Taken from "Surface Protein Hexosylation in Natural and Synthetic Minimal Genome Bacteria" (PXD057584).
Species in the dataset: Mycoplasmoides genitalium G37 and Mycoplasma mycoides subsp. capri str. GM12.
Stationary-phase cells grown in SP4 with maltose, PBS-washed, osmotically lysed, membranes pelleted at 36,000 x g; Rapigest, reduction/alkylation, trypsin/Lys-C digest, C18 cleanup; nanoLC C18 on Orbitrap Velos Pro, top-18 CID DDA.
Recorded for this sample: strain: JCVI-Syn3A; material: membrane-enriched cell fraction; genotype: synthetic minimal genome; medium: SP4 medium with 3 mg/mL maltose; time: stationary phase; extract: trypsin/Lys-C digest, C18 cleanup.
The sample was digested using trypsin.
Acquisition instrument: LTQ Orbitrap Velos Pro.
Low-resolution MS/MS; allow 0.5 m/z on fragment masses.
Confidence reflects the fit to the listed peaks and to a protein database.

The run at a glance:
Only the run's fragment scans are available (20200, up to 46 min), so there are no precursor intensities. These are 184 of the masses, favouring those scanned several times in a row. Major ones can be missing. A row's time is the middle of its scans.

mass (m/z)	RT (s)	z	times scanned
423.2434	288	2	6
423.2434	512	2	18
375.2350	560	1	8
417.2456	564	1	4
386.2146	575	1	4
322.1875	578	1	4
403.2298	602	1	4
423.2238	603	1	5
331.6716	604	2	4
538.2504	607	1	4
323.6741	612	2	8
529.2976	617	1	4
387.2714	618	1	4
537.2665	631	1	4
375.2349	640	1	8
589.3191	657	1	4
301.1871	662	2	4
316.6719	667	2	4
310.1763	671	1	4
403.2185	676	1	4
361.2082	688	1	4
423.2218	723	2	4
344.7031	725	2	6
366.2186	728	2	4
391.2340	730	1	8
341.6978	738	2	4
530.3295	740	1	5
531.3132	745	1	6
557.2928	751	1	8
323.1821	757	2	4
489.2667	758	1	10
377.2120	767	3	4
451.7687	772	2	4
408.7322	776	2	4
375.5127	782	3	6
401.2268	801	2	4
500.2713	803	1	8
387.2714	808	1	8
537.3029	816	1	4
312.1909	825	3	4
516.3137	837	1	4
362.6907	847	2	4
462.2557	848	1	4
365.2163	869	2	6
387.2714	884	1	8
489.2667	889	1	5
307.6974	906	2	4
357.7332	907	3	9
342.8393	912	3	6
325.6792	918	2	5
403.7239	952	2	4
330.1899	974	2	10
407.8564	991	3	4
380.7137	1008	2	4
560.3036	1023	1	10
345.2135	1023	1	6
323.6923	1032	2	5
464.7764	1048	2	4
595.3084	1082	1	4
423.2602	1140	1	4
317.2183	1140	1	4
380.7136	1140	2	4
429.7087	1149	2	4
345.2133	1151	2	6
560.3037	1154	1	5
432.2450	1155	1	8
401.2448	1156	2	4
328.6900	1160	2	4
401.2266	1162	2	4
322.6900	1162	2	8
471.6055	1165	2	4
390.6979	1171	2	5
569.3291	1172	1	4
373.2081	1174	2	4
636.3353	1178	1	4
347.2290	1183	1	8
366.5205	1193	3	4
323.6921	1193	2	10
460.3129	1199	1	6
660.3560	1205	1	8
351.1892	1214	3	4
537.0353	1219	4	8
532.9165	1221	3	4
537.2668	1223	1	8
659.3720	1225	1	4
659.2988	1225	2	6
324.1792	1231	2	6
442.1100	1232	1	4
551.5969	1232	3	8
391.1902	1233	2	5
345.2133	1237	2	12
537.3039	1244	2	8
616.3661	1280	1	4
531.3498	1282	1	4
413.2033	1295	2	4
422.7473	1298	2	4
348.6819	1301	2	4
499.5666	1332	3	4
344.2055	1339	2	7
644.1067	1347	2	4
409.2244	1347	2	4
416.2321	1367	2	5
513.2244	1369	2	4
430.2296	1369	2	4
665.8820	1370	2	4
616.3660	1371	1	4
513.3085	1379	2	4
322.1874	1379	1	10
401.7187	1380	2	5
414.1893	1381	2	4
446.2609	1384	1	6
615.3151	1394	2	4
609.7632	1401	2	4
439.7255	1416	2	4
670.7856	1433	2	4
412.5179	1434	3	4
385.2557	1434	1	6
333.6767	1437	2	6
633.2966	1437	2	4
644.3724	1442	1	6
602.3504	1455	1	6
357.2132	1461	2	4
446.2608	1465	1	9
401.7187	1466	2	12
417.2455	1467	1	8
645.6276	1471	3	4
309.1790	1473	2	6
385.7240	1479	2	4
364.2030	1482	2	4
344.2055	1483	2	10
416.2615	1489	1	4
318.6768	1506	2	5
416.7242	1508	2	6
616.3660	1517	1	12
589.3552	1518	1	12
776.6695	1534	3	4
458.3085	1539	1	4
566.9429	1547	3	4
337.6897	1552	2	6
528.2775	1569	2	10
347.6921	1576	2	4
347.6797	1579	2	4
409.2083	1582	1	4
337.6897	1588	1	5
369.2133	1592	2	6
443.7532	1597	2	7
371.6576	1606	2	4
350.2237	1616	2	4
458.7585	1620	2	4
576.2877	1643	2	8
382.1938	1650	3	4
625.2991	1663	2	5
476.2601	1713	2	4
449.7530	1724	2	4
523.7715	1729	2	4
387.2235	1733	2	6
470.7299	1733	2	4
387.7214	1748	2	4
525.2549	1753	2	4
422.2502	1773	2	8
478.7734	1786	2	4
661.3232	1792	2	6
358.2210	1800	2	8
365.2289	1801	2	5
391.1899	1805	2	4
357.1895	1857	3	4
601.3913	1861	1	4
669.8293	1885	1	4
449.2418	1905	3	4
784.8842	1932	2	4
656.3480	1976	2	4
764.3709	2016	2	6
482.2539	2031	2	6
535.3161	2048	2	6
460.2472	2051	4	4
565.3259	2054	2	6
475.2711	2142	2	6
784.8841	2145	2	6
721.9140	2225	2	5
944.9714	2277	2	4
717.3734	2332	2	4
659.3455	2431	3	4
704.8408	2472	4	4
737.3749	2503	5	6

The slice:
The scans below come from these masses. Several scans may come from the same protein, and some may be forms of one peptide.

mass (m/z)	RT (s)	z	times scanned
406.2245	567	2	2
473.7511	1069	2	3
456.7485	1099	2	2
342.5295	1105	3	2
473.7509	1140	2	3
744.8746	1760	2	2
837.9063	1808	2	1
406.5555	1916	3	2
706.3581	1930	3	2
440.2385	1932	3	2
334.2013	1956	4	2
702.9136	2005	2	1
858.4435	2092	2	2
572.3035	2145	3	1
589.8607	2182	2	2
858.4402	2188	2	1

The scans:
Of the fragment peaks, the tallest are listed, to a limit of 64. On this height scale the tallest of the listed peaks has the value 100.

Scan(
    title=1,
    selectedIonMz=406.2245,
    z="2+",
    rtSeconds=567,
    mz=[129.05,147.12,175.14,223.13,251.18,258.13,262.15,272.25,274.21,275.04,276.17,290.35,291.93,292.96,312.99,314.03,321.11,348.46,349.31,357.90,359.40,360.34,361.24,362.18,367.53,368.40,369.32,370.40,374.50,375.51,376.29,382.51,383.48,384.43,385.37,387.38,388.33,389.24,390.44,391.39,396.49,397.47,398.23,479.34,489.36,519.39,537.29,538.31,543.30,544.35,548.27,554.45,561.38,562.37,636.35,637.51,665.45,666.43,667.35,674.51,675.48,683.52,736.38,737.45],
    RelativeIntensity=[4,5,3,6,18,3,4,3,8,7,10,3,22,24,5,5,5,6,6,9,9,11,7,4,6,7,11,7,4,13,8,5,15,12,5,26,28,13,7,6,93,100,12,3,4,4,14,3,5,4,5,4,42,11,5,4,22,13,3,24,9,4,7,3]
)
Top candidate: HLNTAQK, fairly confident, 90%
From: Small ribosomal subunit protein uS2 (rpsB, A0AAE2JTD0, Mycoplasma mycoides)
Assigned peaks:
y1 147.12
y5 561.38
y6 674.51
b2 251.18
b5 537.29
b6 665.45
y5-H2O 543.30
b5-H2O 519.39
a2 223.13
prec-H2O^2 397.47
b5 iso1 538.31
y5 iso1 562.37
y6 iso1 675.48

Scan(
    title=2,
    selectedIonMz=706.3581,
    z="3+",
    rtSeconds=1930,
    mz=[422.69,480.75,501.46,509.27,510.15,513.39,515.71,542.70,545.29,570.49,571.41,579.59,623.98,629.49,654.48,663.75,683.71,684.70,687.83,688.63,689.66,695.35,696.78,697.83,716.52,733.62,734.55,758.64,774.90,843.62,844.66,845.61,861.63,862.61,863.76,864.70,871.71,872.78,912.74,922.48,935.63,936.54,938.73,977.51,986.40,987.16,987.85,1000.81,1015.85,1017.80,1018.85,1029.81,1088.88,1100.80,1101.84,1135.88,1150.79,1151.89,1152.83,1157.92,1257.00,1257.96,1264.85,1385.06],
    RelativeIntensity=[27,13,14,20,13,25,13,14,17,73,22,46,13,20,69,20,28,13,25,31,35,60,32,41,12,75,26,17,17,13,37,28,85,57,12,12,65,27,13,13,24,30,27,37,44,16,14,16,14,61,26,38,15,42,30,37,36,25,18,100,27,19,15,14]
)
Top candidate: EITREELSAAGVQYGHQTK, confident, 99%
From: Small ribosomal subunit protein uS2 (rpsB, A0AAE2JTD0, Mycoplasma mycoides)
Assigned peaks:
y4 513.39
y5 570.49
y6 733.62
y7 861.63
y9 1017.80
y10 1088.88
y12^2 623.98
y18^3 663.75
b6 758.64
b9 1029.81
b9^2 515.71
b10 1100.80
b11 1157.92
b11^2 579.59
b12 1257.00
b13 1385.06
b17^2 935.63
b18^2 986.40
y6-NH3 716.52
y7-NH3 844.66
b7 or b16^2 871.71
y5 iso1 571.41
y6 iso1 734.55
y7 iso1 862.61
y9 iso1 1018.85
b10 iso1 1101.84
b12 iso1 1257.96

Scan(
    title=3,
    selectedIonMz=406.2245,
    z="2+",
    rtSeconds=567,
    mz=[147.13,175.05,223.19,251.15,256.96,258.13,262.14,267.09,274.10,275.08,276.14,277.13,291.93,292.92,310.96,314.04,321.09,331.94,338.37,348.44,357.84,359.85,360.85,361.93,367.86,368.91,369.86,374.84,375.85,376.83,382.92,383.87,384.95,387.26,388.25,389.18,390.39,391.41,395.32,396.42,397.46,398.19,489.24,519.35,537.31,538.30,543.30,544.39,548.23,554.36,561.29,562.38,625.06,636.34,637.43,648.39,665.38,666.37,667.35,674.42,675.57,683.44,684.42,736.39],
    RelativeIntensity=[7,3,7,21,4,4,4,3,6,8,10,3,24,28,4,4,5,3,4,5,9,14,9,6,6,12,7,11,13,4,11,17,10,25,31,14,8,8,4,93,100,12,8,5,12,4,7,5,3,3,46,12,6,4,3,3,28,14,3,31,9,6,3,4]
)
Same precursor as scan 1 and at about the same time. Recurring here: scan 1's b2, b5, b6, y1, y5 and y6.
Top candidate: HLNTAQK, fairly confident, 90%
From: Small ribosomal subunit protein uS2 (rpsB, A0AAE2JTD0, Mycoplasma mycoides)
Assigned peaks:
y1 147.13
y5 561.29
y6 674.42
b2 251.15
b5 537.31
b6 665.38
y2-NH3 258.13
y5-H2O 543.30
b5-H2O 519.35
b6-NH3 648.39
a2 223.19
prec-H2O^2 397.46
b5 iso1 538.30
y5 iso1 562.38
b6 iso1 666.37
y6 iso1 675.57

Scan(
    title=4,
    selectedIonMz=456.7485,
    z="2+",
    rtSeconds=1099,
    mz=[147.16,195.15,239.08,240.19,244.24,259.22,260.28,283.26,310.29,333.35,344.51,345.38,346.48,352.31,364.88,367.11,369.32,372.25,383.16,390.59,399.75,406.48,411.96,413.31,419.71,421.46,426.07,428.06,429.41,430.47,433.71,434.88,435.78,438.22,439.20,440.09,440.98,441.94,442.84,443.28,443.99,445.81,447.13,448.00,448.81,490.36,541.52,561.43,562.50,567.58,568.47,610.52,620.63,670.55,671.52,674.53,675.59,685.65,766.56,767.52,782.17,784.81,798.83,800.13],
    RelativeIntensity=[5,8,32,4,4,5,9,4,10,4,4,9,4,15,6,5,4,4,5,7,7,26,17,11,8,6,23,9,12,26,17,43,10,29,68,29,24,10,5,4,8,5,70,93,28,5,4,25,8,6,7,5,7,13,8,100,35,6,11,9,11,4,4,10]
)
Compared with scan 1, the neutral mass is about 101.05 Da heavier. Shared peaks include scan 1's y1, y5 and y6. Shifted by that mass: that scan's b2 to 352.31 (b3 here), b6 to 766.56 (b7 here).
Top candidate: THLNTAQK, confident, 98%
From: Small ribosomal subunit protein uS2 (rpsB, A0AAE2JTD0, Mycoplasma mycoides)
Assigned peaks:
y1 147.16
y4 447.13
y5 561.43
y6 674.53
y7^2 406.48
b2 239.08
b3 352.31
b5 567.58
b7 766.56
y4-H2O 429.41
prec-H2O^2 448.00
y5 iso1 562.50
y6 iso1 675.59

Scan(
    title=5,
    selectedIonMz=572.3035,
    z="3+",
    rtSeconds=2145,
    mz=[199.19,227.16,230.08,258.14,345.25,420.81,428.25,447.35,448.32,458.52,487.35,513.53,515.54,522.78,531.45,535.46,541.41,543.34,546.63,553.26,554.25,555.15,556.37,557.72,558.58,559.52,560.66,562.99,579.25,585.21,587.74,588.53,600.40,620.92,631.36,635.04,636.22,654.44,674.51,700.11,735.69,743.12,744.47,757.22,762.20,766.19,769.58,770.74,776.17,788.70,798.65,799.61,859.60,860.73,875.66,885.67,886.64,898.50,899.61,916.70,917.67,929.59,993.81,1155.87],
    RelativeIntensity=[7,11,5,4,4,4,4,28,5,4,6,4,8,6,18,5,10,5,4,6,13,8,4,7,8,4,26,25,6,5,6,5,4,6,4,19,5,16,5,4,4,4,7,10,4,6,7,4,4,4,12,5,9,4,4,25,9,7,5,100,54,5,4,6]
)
Top candidate: LANEIIDASNNIGGSVK, confident, 99%
From: Small ribosomal subunit protein uS7 (rpsG, Q8VMU1, Mycoplasma mycoides)
Assigned peaks:
y5 447.35
y7 674.51
y9 875.66
y11^2 531.45
y15^2 766.19
b4 428.25
b5 541.41
b6 654.44
b7 769.58
b8^2 420.81
b12^2 635.04
y10-NH3 929.59
y15-H2O^2 757.22
y5 iso1 448.32
b7 iso1 770.74

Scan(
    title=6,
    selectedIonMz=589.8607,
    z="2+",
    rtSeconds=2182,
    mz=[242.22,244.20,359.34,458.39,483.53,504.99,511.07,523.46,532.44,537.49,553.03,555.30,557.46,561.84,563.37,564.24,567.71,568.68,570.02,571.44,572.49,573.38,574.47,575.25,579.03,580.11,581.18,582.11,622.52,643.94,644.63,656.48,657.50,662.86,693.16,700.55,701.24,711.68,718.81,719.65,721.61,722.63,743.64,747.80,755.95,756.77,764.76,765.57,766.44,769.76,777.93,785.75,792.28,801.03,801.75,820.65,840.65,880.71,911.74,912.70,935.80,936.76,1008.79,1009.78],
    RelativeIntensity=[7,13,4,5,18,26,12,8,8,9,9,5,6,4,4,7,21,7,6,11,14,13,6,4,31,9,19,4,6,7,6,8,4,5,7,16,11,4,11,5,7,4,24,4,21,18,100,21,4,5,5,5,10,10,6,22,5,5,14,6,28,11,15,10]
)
Top candidate: (cam)-LPAAIVVVDPK, fairly confident, 85%; alternatively something unlisted, doubtful, 15%
From: Small ribosomal subunit protein uS2 (rpsB, A0AAE2JTD0, Mycoplasma mycoides)
Assigned peaks:
y2 244.20
y3 359.34
y4 458.39
y5 557.46
y6 656.48
y7 769.76
y8 840.65
y9 911.74
y10 1008.79
y10^2 504.99
b5 523.46
b6 622.52
b7 721.61
b8 820.65
b9 935.80
prec-H2O^2 581.18
y6 iso1 657.50
b7 iso1 722.63
y9 iso1 912.70
b9 iso1 936.76
y10 iso1 1009.78

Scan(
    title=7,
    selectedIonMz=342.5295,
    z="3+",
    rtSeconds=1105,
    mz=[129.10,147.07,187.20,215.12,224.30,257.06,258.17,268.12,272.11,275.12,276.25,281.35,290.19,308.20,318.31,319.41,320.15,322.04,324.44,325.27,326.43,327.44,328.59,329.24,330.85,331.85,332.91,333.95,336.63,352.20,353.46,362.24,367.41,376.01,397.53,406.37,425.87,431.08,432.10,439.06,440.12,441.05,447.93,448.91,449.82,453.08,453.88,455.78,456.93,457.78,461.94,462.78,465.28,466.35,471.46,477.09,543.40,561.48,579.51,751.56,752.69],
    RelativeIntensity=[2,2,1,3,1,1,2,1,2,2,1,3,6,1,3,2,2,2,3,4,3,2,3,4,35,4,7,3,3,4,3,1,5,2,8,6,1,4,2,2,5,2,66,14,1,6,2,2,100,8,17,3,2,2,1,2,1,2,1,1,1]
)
Top candidate: ITHLNTAQK, confident, 99%
From: Small ribosomal subunit protein uS2 (rpsB, A0AAE2JTD0, Mycoplasma mycoides)
Assigned peaks:
y7^2 406.37
y8^2 456.93
b2 215.12
b3 352.20
b5^2 290.19
y8-H2O^2 447.93

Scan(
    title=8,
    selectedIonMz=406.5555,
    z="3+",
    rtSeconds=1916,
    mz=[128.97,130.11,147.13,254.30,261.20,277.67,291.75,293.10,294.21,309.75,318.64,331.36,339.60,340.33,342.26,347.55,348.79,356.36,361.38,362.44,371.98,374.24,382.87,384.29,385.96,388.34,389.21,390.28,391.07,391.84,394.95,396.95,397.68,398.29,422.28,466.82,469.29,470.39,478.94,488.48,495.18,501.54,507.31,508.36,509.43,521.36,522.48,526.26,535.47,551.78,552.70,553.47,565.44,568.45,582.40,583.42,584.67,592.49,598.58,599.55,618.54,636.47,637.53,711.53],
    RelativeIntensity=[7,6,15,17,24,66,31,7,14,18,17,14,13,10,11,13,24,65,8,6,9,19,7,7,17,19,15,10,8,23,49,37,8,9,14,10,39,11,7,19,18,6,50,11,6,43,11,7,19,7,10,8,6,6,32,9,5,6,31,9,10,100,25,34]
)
Top candidate: NKEPIEVFNK, confident, 99%
From: Small ribosomal subunit protein uS7 (rpsG, Q8VMU1, Mycoplasma mycoides)
Assigned peaks:
y1 147.13
y2 261.20
y4 507.31
y4^2 254.30
y5 636.47
y5^2 318.64
y8^2 488.48
y9^2 552.70
b4 469.29
b5 582.40
b5^2 291.75
b6 711.53
b6^2 356.36
b5-NH3 565.44
b7-H2O^2 396.95
b4 iso1 470.39
y4 iso1 508.36
b5 iso1 583.42
y5 iso1 637.53

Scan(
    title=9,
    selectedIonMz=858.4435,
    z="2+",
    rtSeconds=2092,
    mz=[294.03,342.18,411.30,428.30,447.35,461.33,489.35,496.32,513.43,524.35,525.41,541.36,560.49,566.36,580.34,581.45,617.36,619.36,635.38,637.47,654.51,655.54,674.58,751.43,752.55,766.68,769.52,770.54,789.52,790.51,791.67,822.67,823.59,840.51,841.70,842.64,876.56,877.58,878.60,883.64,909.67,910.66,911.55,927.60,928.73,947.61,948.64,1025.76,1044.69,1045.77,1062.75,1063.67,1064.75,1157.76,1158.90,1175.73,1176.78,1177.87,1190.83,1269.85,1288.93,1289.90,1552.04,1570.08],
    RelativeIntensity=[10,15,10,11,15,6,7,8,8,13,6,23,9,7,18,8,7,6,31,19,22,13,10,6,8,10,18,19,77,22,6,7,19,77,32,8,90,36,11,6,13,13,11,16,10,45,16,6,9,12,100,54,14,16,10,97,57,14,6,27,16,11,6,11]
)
Relative to scan 5, the neutral mass is about 0.98 Da heavier. Recurring here: scan 5's b4, b5, b6, b7, y5, y7 and y15^2.
Top candidate: LANEIIDASN(deam)NIGGSVK, leaning, 80%; alternatively LANEIIDASNN(deam)IGGSVK, doubtful, 20%
From: Small ribosomal subunit protein uS7 (rpsG, Q8VMU1, Mycoplasma mycoides)
Assigned peaks under the best match:
y5 447.35
y6 560.49
y7 674.58
y8 789.52
y9 876.56
y10 947.61
y11 1062.75
y12 1175.73
y13 1288.93
y15^2 766.68
b4 428.30
b5 541.36
b6 654.51
b7 769.52
b8 840.51
b9 927.60
b12 1269.85
y11-H2O 1044.69
y12-H2O 1157.76
b4-NH3 411.30
b5-NH3 524.35
b6-NH3 637.47
b7-H2O 751.43
b7-NH3 752.55
b8-H2O 822.67
b8-NH3 823.59
b9-H2O 909.67
b9-NH3 910.66
b16-H2O 1552.04
a5 513.43
b5-NH3 iso1 525.41
y8 iso1 790.51
b8 iso1 841.70
y9 iso1 877.58
b9 iso1 928.73
y10 iso1 948.64
y11 iso1 1063.67
y12-H2O iso1 1158.90
y12 iso1 1176.78
y13 iso1 1289.90

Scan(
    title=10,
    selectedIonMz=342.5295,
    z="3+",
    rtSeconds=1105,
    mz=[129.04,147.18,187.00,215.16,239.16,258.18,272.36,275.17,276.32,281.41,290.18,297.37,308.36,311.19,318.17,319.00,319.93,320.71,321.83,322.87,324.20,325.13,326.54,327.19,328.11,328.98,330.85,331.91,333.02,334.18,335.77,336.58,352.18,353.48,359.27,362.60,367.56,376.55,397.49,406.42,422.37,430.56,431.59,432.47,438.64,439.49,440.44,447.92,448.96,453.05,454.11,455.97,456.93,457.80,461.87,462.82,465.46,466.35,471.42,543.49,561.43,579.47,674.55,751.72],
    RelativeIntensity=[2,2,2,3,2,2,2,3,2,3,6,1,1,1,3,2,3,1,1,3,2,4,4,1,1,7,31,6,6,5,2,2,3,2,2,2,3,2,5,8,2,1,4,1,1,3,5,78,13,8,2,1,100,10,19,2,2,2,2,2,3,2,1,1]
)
Same precursor as scan 7 and at about the same time. Recurring here: that scan's b2, b3, b5^2, y7^2 and y8^2.
Top candidate: ITHLNTAQK, confident, 99%
From: Small ribosomal subunit protein uS2 (rpsB, A0AAE2JTD0, Mycoplasma mycoides)
Assigned peaks:
y1 147.18
y2 275.17
y7^2 406.42
y8^2 456.93
b2 215.16
b3 352.18
b5 579.47
b5^2 290.18
b8^2 440.44
y8-H2O^2 447.92

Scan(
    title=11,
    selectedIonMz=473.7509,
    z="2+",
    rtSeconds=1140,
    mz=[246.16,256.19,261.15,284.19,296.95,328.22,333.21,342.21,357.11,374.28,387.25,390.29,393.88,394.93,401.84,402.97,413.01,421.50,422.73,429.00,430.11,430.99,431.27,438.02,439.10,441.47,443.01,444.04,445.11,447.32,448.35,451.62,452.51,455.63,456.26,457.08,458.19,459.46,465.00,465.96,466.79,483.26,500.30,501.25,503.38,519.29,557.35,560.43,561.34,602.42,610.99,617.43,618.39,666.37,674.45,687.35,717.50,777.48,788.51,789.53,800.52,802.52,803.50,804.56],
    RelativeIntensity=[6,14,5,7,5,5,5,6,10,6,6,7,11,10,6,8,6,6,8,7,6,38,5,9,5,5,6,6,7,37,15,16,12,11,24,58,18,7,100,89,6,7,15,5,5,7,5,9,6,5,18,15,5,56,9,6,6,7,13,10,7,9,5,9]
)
Top candidate: ASNNIGGSVK, confident, 99%
From: Small ribosomal subunit protein uS7 (rpsG, Q8VMU1, Mycoplasma mycoides)
Assigned peaks:
y2 246.16
y3 333.21
y4 390.29
y5 447.32
y6 560.43
y7 674.45
y8 788.51
b4 387.25
b5 500.30
b6 557.35
b9 800.52
b3-NH3 256.19
b5-NH3 483.26
prec-H2O^2 465.00
y5 iso1 448.35
b5 iso1 501.25

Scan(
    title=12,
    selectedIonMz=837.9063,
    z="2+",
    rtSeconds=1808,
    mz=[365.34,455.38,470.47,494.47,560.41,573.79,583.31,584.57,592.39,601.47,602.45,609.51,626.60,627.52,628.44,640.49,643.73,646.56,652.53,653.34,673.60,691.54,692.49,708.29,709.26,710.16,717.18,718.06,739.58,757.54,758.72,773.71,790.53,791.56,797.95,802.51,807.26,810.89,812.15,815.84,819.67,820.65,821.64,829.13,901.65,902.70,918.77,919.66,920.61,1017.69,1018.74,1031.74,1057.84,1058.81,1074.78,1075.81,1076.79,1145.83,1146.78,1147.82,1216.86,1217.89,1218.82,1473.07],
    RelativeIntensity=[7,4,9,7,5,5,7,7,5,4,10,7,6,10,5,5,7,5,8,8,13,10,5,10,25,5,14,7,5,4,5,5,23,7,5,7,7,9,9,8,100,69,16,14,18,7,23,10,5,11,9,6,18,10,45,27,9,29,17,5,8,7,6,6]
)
Top candidate: EELSAAGVQYGH(cam)QTK, leaning, 70%; alternatively something unlisted, doubtful, 30%
From: Small ribosomal subunit protein uS2 (rpsB, A0AAE2JTD0, Mycoplasma mycoides), if the peptide is right
Assigned peaks:
y5 627.52
y6 790.53
y7 918.77
y8 1017.69
y9 1074.78
y10 1145.83
y11 1216.86
y12^2 652.53
y13^2 709.26
b6 601.47
b8 757.54
y5-H2O 609.51
y7-NH3 901.65
b7-H2O 640.49
b8-H2O 739.58
b10-NH3 1031.74
prec-H2O^2 829.13
y5 iso1 628.44
y6 iso1 791.56
y7-NH3 iso1 902.70
y7 iso1 919.66
y8 iso1 1018.74
y9 iso1 1075.81
y10 iso1 1146.78
y11 iso1 1217.89

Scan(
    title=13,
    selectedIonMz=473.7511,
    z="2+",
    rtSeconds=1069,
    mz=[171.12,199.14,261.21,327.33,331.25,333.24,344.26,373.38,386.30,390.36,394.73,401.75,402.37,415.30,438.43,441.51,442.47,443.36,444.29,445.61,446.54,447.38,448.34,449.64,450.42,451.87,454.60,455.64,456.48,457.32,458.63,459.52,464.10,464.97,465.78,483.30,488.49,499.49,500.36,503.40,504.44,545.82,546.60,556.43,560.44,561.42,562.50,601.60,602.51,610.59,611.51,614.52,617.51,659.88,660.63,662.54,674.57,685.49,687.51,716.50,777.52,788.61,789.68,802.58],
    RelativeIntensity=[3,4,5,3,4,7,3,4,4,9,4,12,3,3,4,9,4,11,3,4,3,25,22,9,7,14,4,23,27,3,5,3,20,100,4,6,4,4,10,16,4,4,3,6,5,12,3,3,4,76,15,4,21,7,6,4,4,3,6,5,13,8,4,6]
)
The same precursor as scan 11. Shared peaks include that scan's b5, y3, y4, y5, y6, y7 and y8.
Top candidate: ASNNIGGSVK, confident, 99%
From: Small ribosomal subunit protein uS7 (rpsG, Q8VMU1, Mycoplasma mycoides)
Assigned peaks:
y3 333.24
y4 390.36
y5 447.38
y6 560.44
y7 674.57
y8 788.61
b5 500.36
b7 614.52
y4-NH3 373.38
b5-NH3 483.30
prec-H2O^2 464.97
y8 iso1 789.68

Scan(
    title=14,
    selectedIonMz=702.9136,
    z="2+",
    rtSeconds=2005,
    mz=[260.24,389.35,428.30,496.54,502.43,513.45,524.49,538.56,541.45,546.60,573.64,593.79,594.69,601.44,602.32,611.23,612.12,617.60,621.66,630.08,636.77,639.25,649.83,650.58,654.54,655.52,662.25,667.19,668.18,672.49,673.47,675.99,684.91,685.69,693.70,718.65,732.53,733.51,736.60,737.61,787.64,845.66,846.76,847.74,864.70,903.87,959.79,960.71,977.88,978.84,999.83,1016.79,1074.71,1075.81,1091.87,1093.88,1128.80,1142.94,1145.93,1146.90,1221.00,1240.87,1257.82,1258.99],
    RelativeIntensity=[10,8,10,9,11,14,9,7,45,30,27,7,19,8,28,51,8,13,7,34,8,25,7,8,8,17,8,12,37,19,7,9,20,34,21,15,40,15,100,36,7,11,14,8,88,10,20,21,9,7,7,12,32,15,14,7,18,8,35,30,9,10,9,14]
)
Top candidate: AIENIKPHLELK, confident, 99%
From: Small ribosomal subunit protein uS7 (rpsG, Q8VMU1, Mycoplasma mycoides)
Assigned peaks:
y2 260.24
y3 389.35
y4 502.43
y6 736.60
y7 864.70
y8 977.88
y9 1091.87
y9^2 546.60
y10^2 611.23
b4 428.30
b5 541.45
b9 1016.79
b10 1145.93
b10^2 573.64
b11 1258.99
b11^2 630.08
y8-H2O 959.79
y8-NH3 960.71
b5-NH3 524.49
b9-NH3 999.83
b10-NH3 1128.80
b11-H2O 1240.87
a5 513.45
y6 iso1 737.61
b10 iso1 1146.90

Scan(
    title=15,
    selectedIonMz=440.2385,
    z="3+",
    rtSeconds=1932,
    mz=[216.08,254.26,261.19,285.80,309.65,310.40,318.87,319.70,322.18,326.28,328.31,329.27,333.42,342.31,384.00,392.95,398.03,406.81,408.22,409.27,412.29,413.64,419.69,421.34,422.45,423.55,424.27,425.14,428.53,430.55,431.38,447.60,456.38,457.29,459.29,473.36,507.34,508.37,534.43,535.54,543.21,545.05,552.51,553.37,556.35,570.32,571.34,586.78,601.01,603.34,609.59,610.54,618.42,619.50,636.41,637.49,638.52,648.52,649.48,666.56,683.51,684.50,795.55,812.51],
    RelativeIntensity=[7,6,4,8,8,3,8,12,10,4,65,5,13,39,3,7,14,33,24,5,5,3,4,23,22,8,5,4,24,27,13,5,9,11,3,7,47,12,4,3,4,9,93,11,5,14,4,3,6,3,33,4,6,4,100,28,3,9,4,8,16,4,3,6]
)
Compared with scan 8, this peptide measures about 101.05 Da heavier. Shared peaks include scan 8's y2, y4, y5, y5^2 and y9^2. Moved by the same mass, divided by the ion's charge: that scan's b4 to 570.32 (b5 here), b5 to 683.51 (b6 here), b5^2 to 342.31 (b6^2 here), b6 to 812.51 (b7 here).
Top candidate: TNKEPIEVFNK, confident, 99%
From: Small ribosomal subunit protein uS7 (rpsG, Q8VMU1, Mycoplasma mycoides)
Assigned peaks:
y2 261.19
y3 408.22
y4 507.34
y5 636.41
y5^2 318.87
y9^2 552.51
y10^2 609.59
b2 216.08
b4 473.36
b5 570.32
b5^2 285.80
b6 683.51
b6^2 342.31
b7 812.51
b8^2 456.38
b6-H2O^2 333.42
b7^2 or y10^3 406.81
y3 iso1 409.27
y4 iso1 508.37
b5 iso1 571.34
y5 iso1 637.49
b6 iso1 684.50

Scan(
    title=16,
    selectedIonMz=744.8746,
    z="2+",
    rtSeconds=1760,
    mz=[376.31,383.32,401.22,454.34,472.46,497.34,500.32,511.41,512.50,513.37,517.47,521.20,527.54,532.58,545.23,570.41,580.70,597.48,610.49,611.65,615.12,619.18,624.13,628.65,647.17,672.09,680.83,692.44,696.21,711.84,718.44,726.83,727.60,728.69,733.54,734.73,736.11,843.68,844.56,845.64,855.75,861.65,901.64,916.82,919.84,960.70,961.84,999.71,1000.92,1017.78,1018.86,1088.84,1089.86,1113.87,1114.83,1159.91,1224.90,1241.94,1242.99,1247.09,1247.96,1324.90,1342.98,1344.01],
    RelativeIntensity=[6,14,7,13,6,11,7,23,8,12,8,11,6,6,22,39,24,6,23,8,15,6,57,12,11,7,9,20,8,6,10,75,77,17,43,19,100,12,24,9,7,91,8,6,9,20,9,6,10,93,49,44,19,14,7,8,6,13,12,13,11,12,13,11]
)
Compared with scan 2, this peptide measures about 628.32 Da lighter. Recurring here: scan 2's y4, y5, y6, y7, y9, y10 and y12^2. Shifted by that mass: scan 2's b9 to 401.22 (b4 here), b10 to 472.46 (b5 here), b12 to 628.65 (b7 here).
Top candidate: ELSAAGVQYGHQTK, confident, 99%
From: Small ribosomal subunit protein uS2 (rpsB, A0AAE2JTD0, Mycoplasma mycoides)
Assigned peaks:
y3 376.31
y4 513.37
y5 570.41
y6 733.54
y7 861.65
y8 960.70
y9 1017.78
y10 1088.84
y10^2 545.23
y11 1159.91
y11^2 580.70
y12^2 624.13
y13^2 680.83
b4 401.22
b5 472.46
b7 628.65
b9 919.84
b11 1113.87
b12 1241.94
y7-H2O 843.68
y7-NH3 844.56
y9-H2O 999.71
b4-H2O 383.32
b5-H2O 454.34
b6-H2O 511.41
b7-H2O 610.49
b9-H2O 901.64
b12-NH3 1224.90
b13-H2O 1324.90
b13 or y13-NH3 1342.98
prec-H2O^2 736.11
b6-H2O iso1 512.50
b7-H2O iso1 611.65
y6 iso1 734.73
y7-NH3 iso1 845.64
y8 iso1 961.84
y9 iso1 1018.86
y10 iso1 1089.86
b11 iso1 1114.83
b12 iso1 1242.99

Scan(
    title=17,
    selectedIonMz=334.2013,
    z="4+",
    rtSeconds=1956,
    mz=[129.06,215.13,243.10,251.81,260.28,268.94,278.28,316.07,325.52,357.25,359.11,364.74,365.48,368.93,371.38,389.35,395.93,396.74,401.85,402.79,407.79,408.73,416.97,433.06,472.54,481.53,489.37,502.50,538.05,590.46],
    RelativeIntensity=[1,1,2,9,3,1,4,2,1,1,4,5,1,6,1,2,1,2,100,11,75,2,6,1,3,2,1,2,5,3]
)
Top candidate: IENIKPHLELK, confident, 99%
From: Small ribosomal subunit protein uS7 (rpsG, Q8VMU1, Mycoplasma mycoides)
Assigned peaks:
y2 260.28
y4^2 251.81
y6^2 368.93
y9^3 364.74
b2 243.10
b7^2 416.97
y10-H2O^3 401.85
y10^3 or b7-H2O^2 407.79

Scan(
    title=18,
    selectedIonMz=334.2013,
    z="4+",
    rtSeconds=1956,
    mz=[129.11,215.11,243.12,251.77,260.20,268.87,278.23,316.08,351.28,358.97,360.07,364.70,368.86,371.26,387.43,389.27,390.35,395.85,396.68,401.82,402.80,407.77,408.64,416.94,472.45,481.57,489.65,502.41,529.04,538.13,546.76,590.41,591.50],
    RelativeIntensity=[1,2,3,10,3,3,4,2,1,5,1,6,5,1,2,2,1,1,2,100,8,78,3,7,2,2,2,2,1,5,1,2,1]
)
Same precursor as scan 17 and at about the same time. The peaks in common include that scan's b2, b7^2, y2, y4^2, y6^2 and y9^3.
Top candidate: IENIKPHLELK, confident, 99%
From: Small ribosomal subunit protein uS7 (rpsG, Q8VMU1, Mycoplasma mycoides)
Assigned peaks:
y2 260.20
y4 502.41
y4^2 251.77
y6^2 368.86
y8^2 489.65
y9^3 364.70
b2 243.12
b7^2 416.94
y10-H2O^3 401.82
y10^3 or b7-H2O^2 407.77

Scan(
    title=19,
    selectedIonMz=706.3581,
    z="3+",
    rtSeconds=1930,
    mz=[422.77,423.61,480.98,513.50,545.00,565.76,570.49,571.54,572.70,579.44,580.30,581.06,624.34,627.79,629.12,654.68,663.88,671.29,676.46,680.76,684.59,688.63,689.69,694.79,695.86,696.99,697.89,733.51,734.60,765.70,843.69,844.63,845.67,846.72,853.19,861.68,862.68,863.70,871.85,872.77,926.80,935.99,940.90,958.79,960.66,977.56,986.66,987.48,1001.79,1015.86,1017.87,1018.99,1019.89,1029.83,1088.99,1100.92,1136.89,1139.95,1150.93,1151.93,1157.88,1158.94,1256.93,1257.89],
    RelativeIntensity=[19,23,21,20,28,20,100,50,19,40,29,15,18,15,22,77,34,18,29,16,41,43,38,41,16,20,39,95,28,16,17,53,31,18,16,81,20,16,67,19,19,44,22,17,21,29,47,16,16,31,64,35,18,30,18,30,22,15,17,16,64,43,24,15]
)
The same precursor as scan 2 and at about the same time. Shared peaks include scan 2's b11^2, b12, y4, y5, y6, y7, y9 and y10.
Top candidate: EITREELSAAGVQYGHQTK, confident, 99%
From: Small ribosomal subunit protein uS2 (rpsB, A0AAE2JTD0, Mycoplasma mycoides)
Assigned peaks:
y4 513.50
y5 570.49
y6 733.51
y7 861.68
y8 960.66
y8^2 480.98
y9 1017.87
y10 1088.99
y10^2 545.00
y13^2 680.76
b8 958.79
b9 1029.83
b10 1100.92
b11 1157.88
b11^2 579.44
b12 1256.93
b12^2 629.12
b14-H2O^2 765.70
b17-H2O^2 926.80
y7-H2O or a7 843.69
b16^2 or b7 871.85
y5 iso1 571.54
y6 iso1 734.60
y7 iso1 862.68
y9 iso1 1018.99
b11 iso1 1158.94
b12 iso1 1257.89

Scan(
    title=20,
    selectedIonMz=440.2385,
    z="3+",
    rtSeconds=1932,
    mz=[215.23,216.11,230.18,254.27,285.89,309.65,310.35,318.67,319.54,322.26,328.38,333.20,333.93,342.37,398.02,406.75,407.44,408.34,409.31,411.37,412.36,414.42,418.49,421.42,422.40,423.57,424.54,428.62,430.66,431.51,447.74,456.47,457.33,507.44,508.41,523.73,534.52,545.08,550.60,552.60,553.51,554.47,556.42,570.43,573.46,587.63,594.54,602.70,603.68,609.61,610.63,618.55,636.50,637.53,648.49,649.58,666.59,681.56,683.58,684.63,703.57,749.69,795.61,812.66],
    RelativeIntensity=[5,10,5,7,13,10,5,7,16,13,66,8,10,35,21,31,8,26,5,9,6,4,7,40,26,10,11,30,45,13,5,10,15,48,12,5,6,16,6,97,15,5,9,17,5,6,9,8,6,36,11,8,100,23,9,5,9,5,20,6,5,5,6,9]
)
Same precursor as scan 15 and at about the same time. Recurring here: that scan's b6^2, b7, b8^2, y3, y4, y5, y9^2 and y10^2.
Top candidate: TNKEPIEVFNK, confident, 99%
From: Small ribosomal subunit protein uS7 (rpsG, Q8VMU1, Mycoplasma mycoides)
Assigned peaks:
y3 408.34
y4 507.44
y4^2 254.27
y5 636.50
y6 749.69
y9^2 552.60
y10^2 609.61
b2 216.11
b5 570.43
b5^2 285.89
b6 683.58
b6^2 342.37
b7 812.66
b8^2 456.47
b7-H2O^2 398.02
b7^2 or y10^3 406.75
y3 iso1 409.31
y4 iso1 508.41
y5 iso1 637.53
b6 iso1 684.63

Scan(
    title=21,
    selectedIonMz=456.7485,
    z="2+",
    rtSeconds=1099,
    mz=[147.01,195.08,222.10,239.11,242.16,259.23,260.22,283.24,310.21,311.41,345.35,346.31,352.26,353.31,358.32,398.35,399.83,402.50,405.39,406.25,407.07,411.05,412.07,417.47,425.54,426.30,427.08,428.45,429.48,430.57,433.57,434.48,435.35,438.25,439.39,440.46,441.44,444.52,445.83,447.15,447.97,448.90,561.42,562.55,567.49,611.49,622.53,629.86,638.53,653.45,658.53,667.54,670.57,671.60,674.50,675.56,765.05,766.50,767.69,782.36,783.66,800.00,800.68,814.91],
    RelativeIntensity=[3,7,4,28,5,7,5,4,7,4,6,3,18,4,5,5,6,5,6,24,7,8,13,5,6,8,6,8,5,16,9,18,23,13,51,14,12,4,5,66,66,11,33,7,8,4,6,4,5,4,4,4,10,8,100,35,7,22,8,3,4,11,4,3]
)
The same precursor as scan 4 and at about the same time. The peaks in common include that scan's b2, b3, b5, b7, y5, y6 and y7^2.
Top candidate: THLNTAQK, confident, 99%
From: Small ribosomal subunit protein uS2 (rpsB, A0AAE2JTD0, Mycoplasma mycoides)
Assigned peaks:
y3 346.31
y5 561.42
y6 674.50
y7^2 406.25
b2 239.11
b3 352.26
b5 567.49
b6 638.53
b7 766.50
prec-H2O^2 447.97
b3 iso1 353.31
y5 iso1 562.55
y6 iso1 675.56
b7 iso1 767.69

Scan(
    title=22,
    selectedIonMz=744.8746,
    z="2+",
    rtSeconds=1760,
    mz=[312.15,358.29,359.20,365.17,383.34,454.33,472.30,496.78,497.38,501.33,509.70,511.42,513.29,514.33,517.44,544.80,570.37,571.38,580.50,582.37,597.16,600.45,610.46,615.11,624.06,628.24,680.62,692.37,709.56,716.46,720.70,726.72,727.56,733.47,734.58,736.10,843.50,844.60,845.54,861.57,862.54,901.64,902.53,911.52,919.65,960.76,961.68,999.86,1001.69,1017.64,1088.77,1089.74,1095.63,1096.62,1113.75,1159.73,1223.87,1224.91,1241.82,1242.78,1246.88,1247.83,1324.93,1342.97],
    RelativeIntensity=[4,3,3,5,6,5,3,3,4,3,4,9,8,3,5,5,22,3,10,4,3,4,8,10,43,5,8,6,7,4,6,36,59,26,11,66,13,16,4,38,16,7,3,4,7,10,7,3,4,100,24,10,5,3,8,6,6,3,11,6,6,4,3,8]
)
Same precursor as scan 16 and at about the same time. Shared peaks include scan 16's y7, y8, y9, y10, y11, y11^2, y12^2 and y13^2.
Top candidate: ELSAAGVQYGHQTK, confident, 99%
From: Small ribosomal subunit protein uS2 (rpsB, A0AAE2JTD0, Mycoplasma mycoides)
Assigned peaks:
y4 513.29
y5 570.37
y6 733.47
y7 861.57
y8 960.76
y9 1017.64
y10 1088.77
y11 1159.73
y11^2 580.50
y12 1246.88
y12^2 624.06
y13^2 680.62
b5 472.30
b9 919.65
b11 1113.75
b12 1241.82
b13 1342.97
y3-H2O 358.29
y6-NH3 716.46
y7-H2O 843.50
y7-NH3 844.60
y12-H2O^2 615.11
b4-H2O 383.34
b5-H2O 454.33
b6-H2O 511.42
b7-H2O 610.46
b9-H2O 901.64
b11-H2O 1095.63
b12-H2O 1223.87
b13-H2O 1324.93
prec-H2O^2 736.10
y4 iso1 514.33
y5 iso1 571.38
y6 iso1 734.58
y7-NH3 iso1 845.54
y7 iso1 862.54
y8 iso1 961.68
y10 iso1 1089.74
b12-H2O iso1 1224.91
b12 iso1 1242.78
y12 iso1 1247.83

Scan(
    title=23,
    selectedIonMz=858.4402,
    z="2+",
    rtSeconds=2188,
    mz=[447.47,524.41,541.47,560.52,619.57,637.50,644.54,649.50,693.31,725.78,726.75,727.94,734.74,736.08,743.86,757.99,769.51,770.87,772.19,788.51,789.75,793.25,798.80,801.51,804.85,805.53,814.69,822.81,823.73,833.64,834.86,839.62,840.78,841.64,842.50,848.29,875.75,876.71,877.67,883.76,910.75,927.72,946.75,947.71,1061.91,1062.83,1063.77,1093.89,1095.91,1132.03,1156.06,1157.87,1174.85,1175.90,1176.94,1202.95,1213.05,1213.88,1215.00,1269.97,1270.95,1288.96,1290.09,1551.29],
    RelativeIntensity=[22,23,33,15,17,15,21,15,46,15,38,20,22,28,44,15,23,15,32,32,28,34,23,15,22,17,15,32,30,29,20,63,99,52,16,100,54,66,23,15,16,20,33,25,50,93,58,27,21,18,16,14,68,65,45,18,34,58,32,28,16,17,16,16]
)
Relative to scan 5, the neutral mass is about 0.98 Da heavier. The peaks in common include that scan's b5, b7 and y5.
Top candidate: LANEIIDASNN(deam)IGGSVK, leaning, 70%; alternatively LANEIIDASN(deam)NIGGSVK, doubtful, 25%
From: Small ribosomal subunit protein uS7 (rpsG, Q8VMU1, Mycoplasma mycoides)
Assigned peaks under the best match:
y5 447.47
y6 560.52
y9 876.71
y11 1062.83
y13 1288.96
b5 541.47
b7 769.51
b8 840.78
b9 927.72
b12 1269.97
y12-H2O 1157.87
b5-NH3 524.41
b6-NH3 637.50
b9-NH3 910.75
b8 iso1 841.64
y9 iso1 877.67
y11 iso1 1063.77
b12 iso1 1270.95
y13 iso1 1290.09

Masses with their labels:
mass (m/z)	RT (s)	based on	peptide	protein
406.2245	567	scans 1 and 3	HLNTAQK	rpsB
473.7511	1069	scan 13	ASNNIGGSVK	rpsG
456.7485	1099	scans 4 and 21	THLNTAQK	rpsB
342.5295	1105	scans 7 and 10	ITHLNTAQK	rpsB
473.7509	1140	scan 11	ASNNIGGSVK	rpsG
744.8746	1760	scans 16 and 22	ELSAAGVQYGHQTK	rpsB
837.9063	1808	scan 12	EELSAAGVQYGH(cam)QTK (uncertain)	rpsB, if the peptide is right
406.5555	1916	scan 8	NKEPIEVFNK	rpsG
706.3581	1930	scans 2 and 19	EITREELSAAGVQYGHQTK	rpsB
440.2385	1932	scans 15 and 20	TNKEPIEVFNK	rpsG
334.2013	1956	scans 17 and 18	IENIKPHLELK	rpsG
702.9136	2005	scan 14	AIENIKPHLELK	rpsG
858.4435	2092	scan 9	LANEIIDASN(deam)NIGGSVK (site uncertain)	rpsG
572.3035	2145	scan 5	LANEIIDASNNIGGSVK	rpsG
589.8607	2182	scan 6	(cam)-LPAAIVVVDPK	rpsB
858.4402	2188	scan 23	LANEIIDASNN(deam)IGGSVK (site uncertain)	rpsG

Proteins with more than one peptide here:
- Scans 1, 2, 3, 4, 6, 7, 10, 16, 19, 21 and 22: 6 peptides of Small ribosomal subunit protein uS2 (rpsB, A0AAE2JTD0, Mycoplasma mycoides). These scans cover residues 4-22, 48-56 and 158-168 of its 292 residues. Scan 12 may belong here too.
- Scans 5, 8, 9, 11, 13, 14, 15, 17, 18, 20 and 23: 6 peptides of Small ribosomal subunit protein uS7 (rpsG, Q8VMU1, Mycoplasma mycoides). These scans cover residues 53-75 and 119-135 of its 155 residues.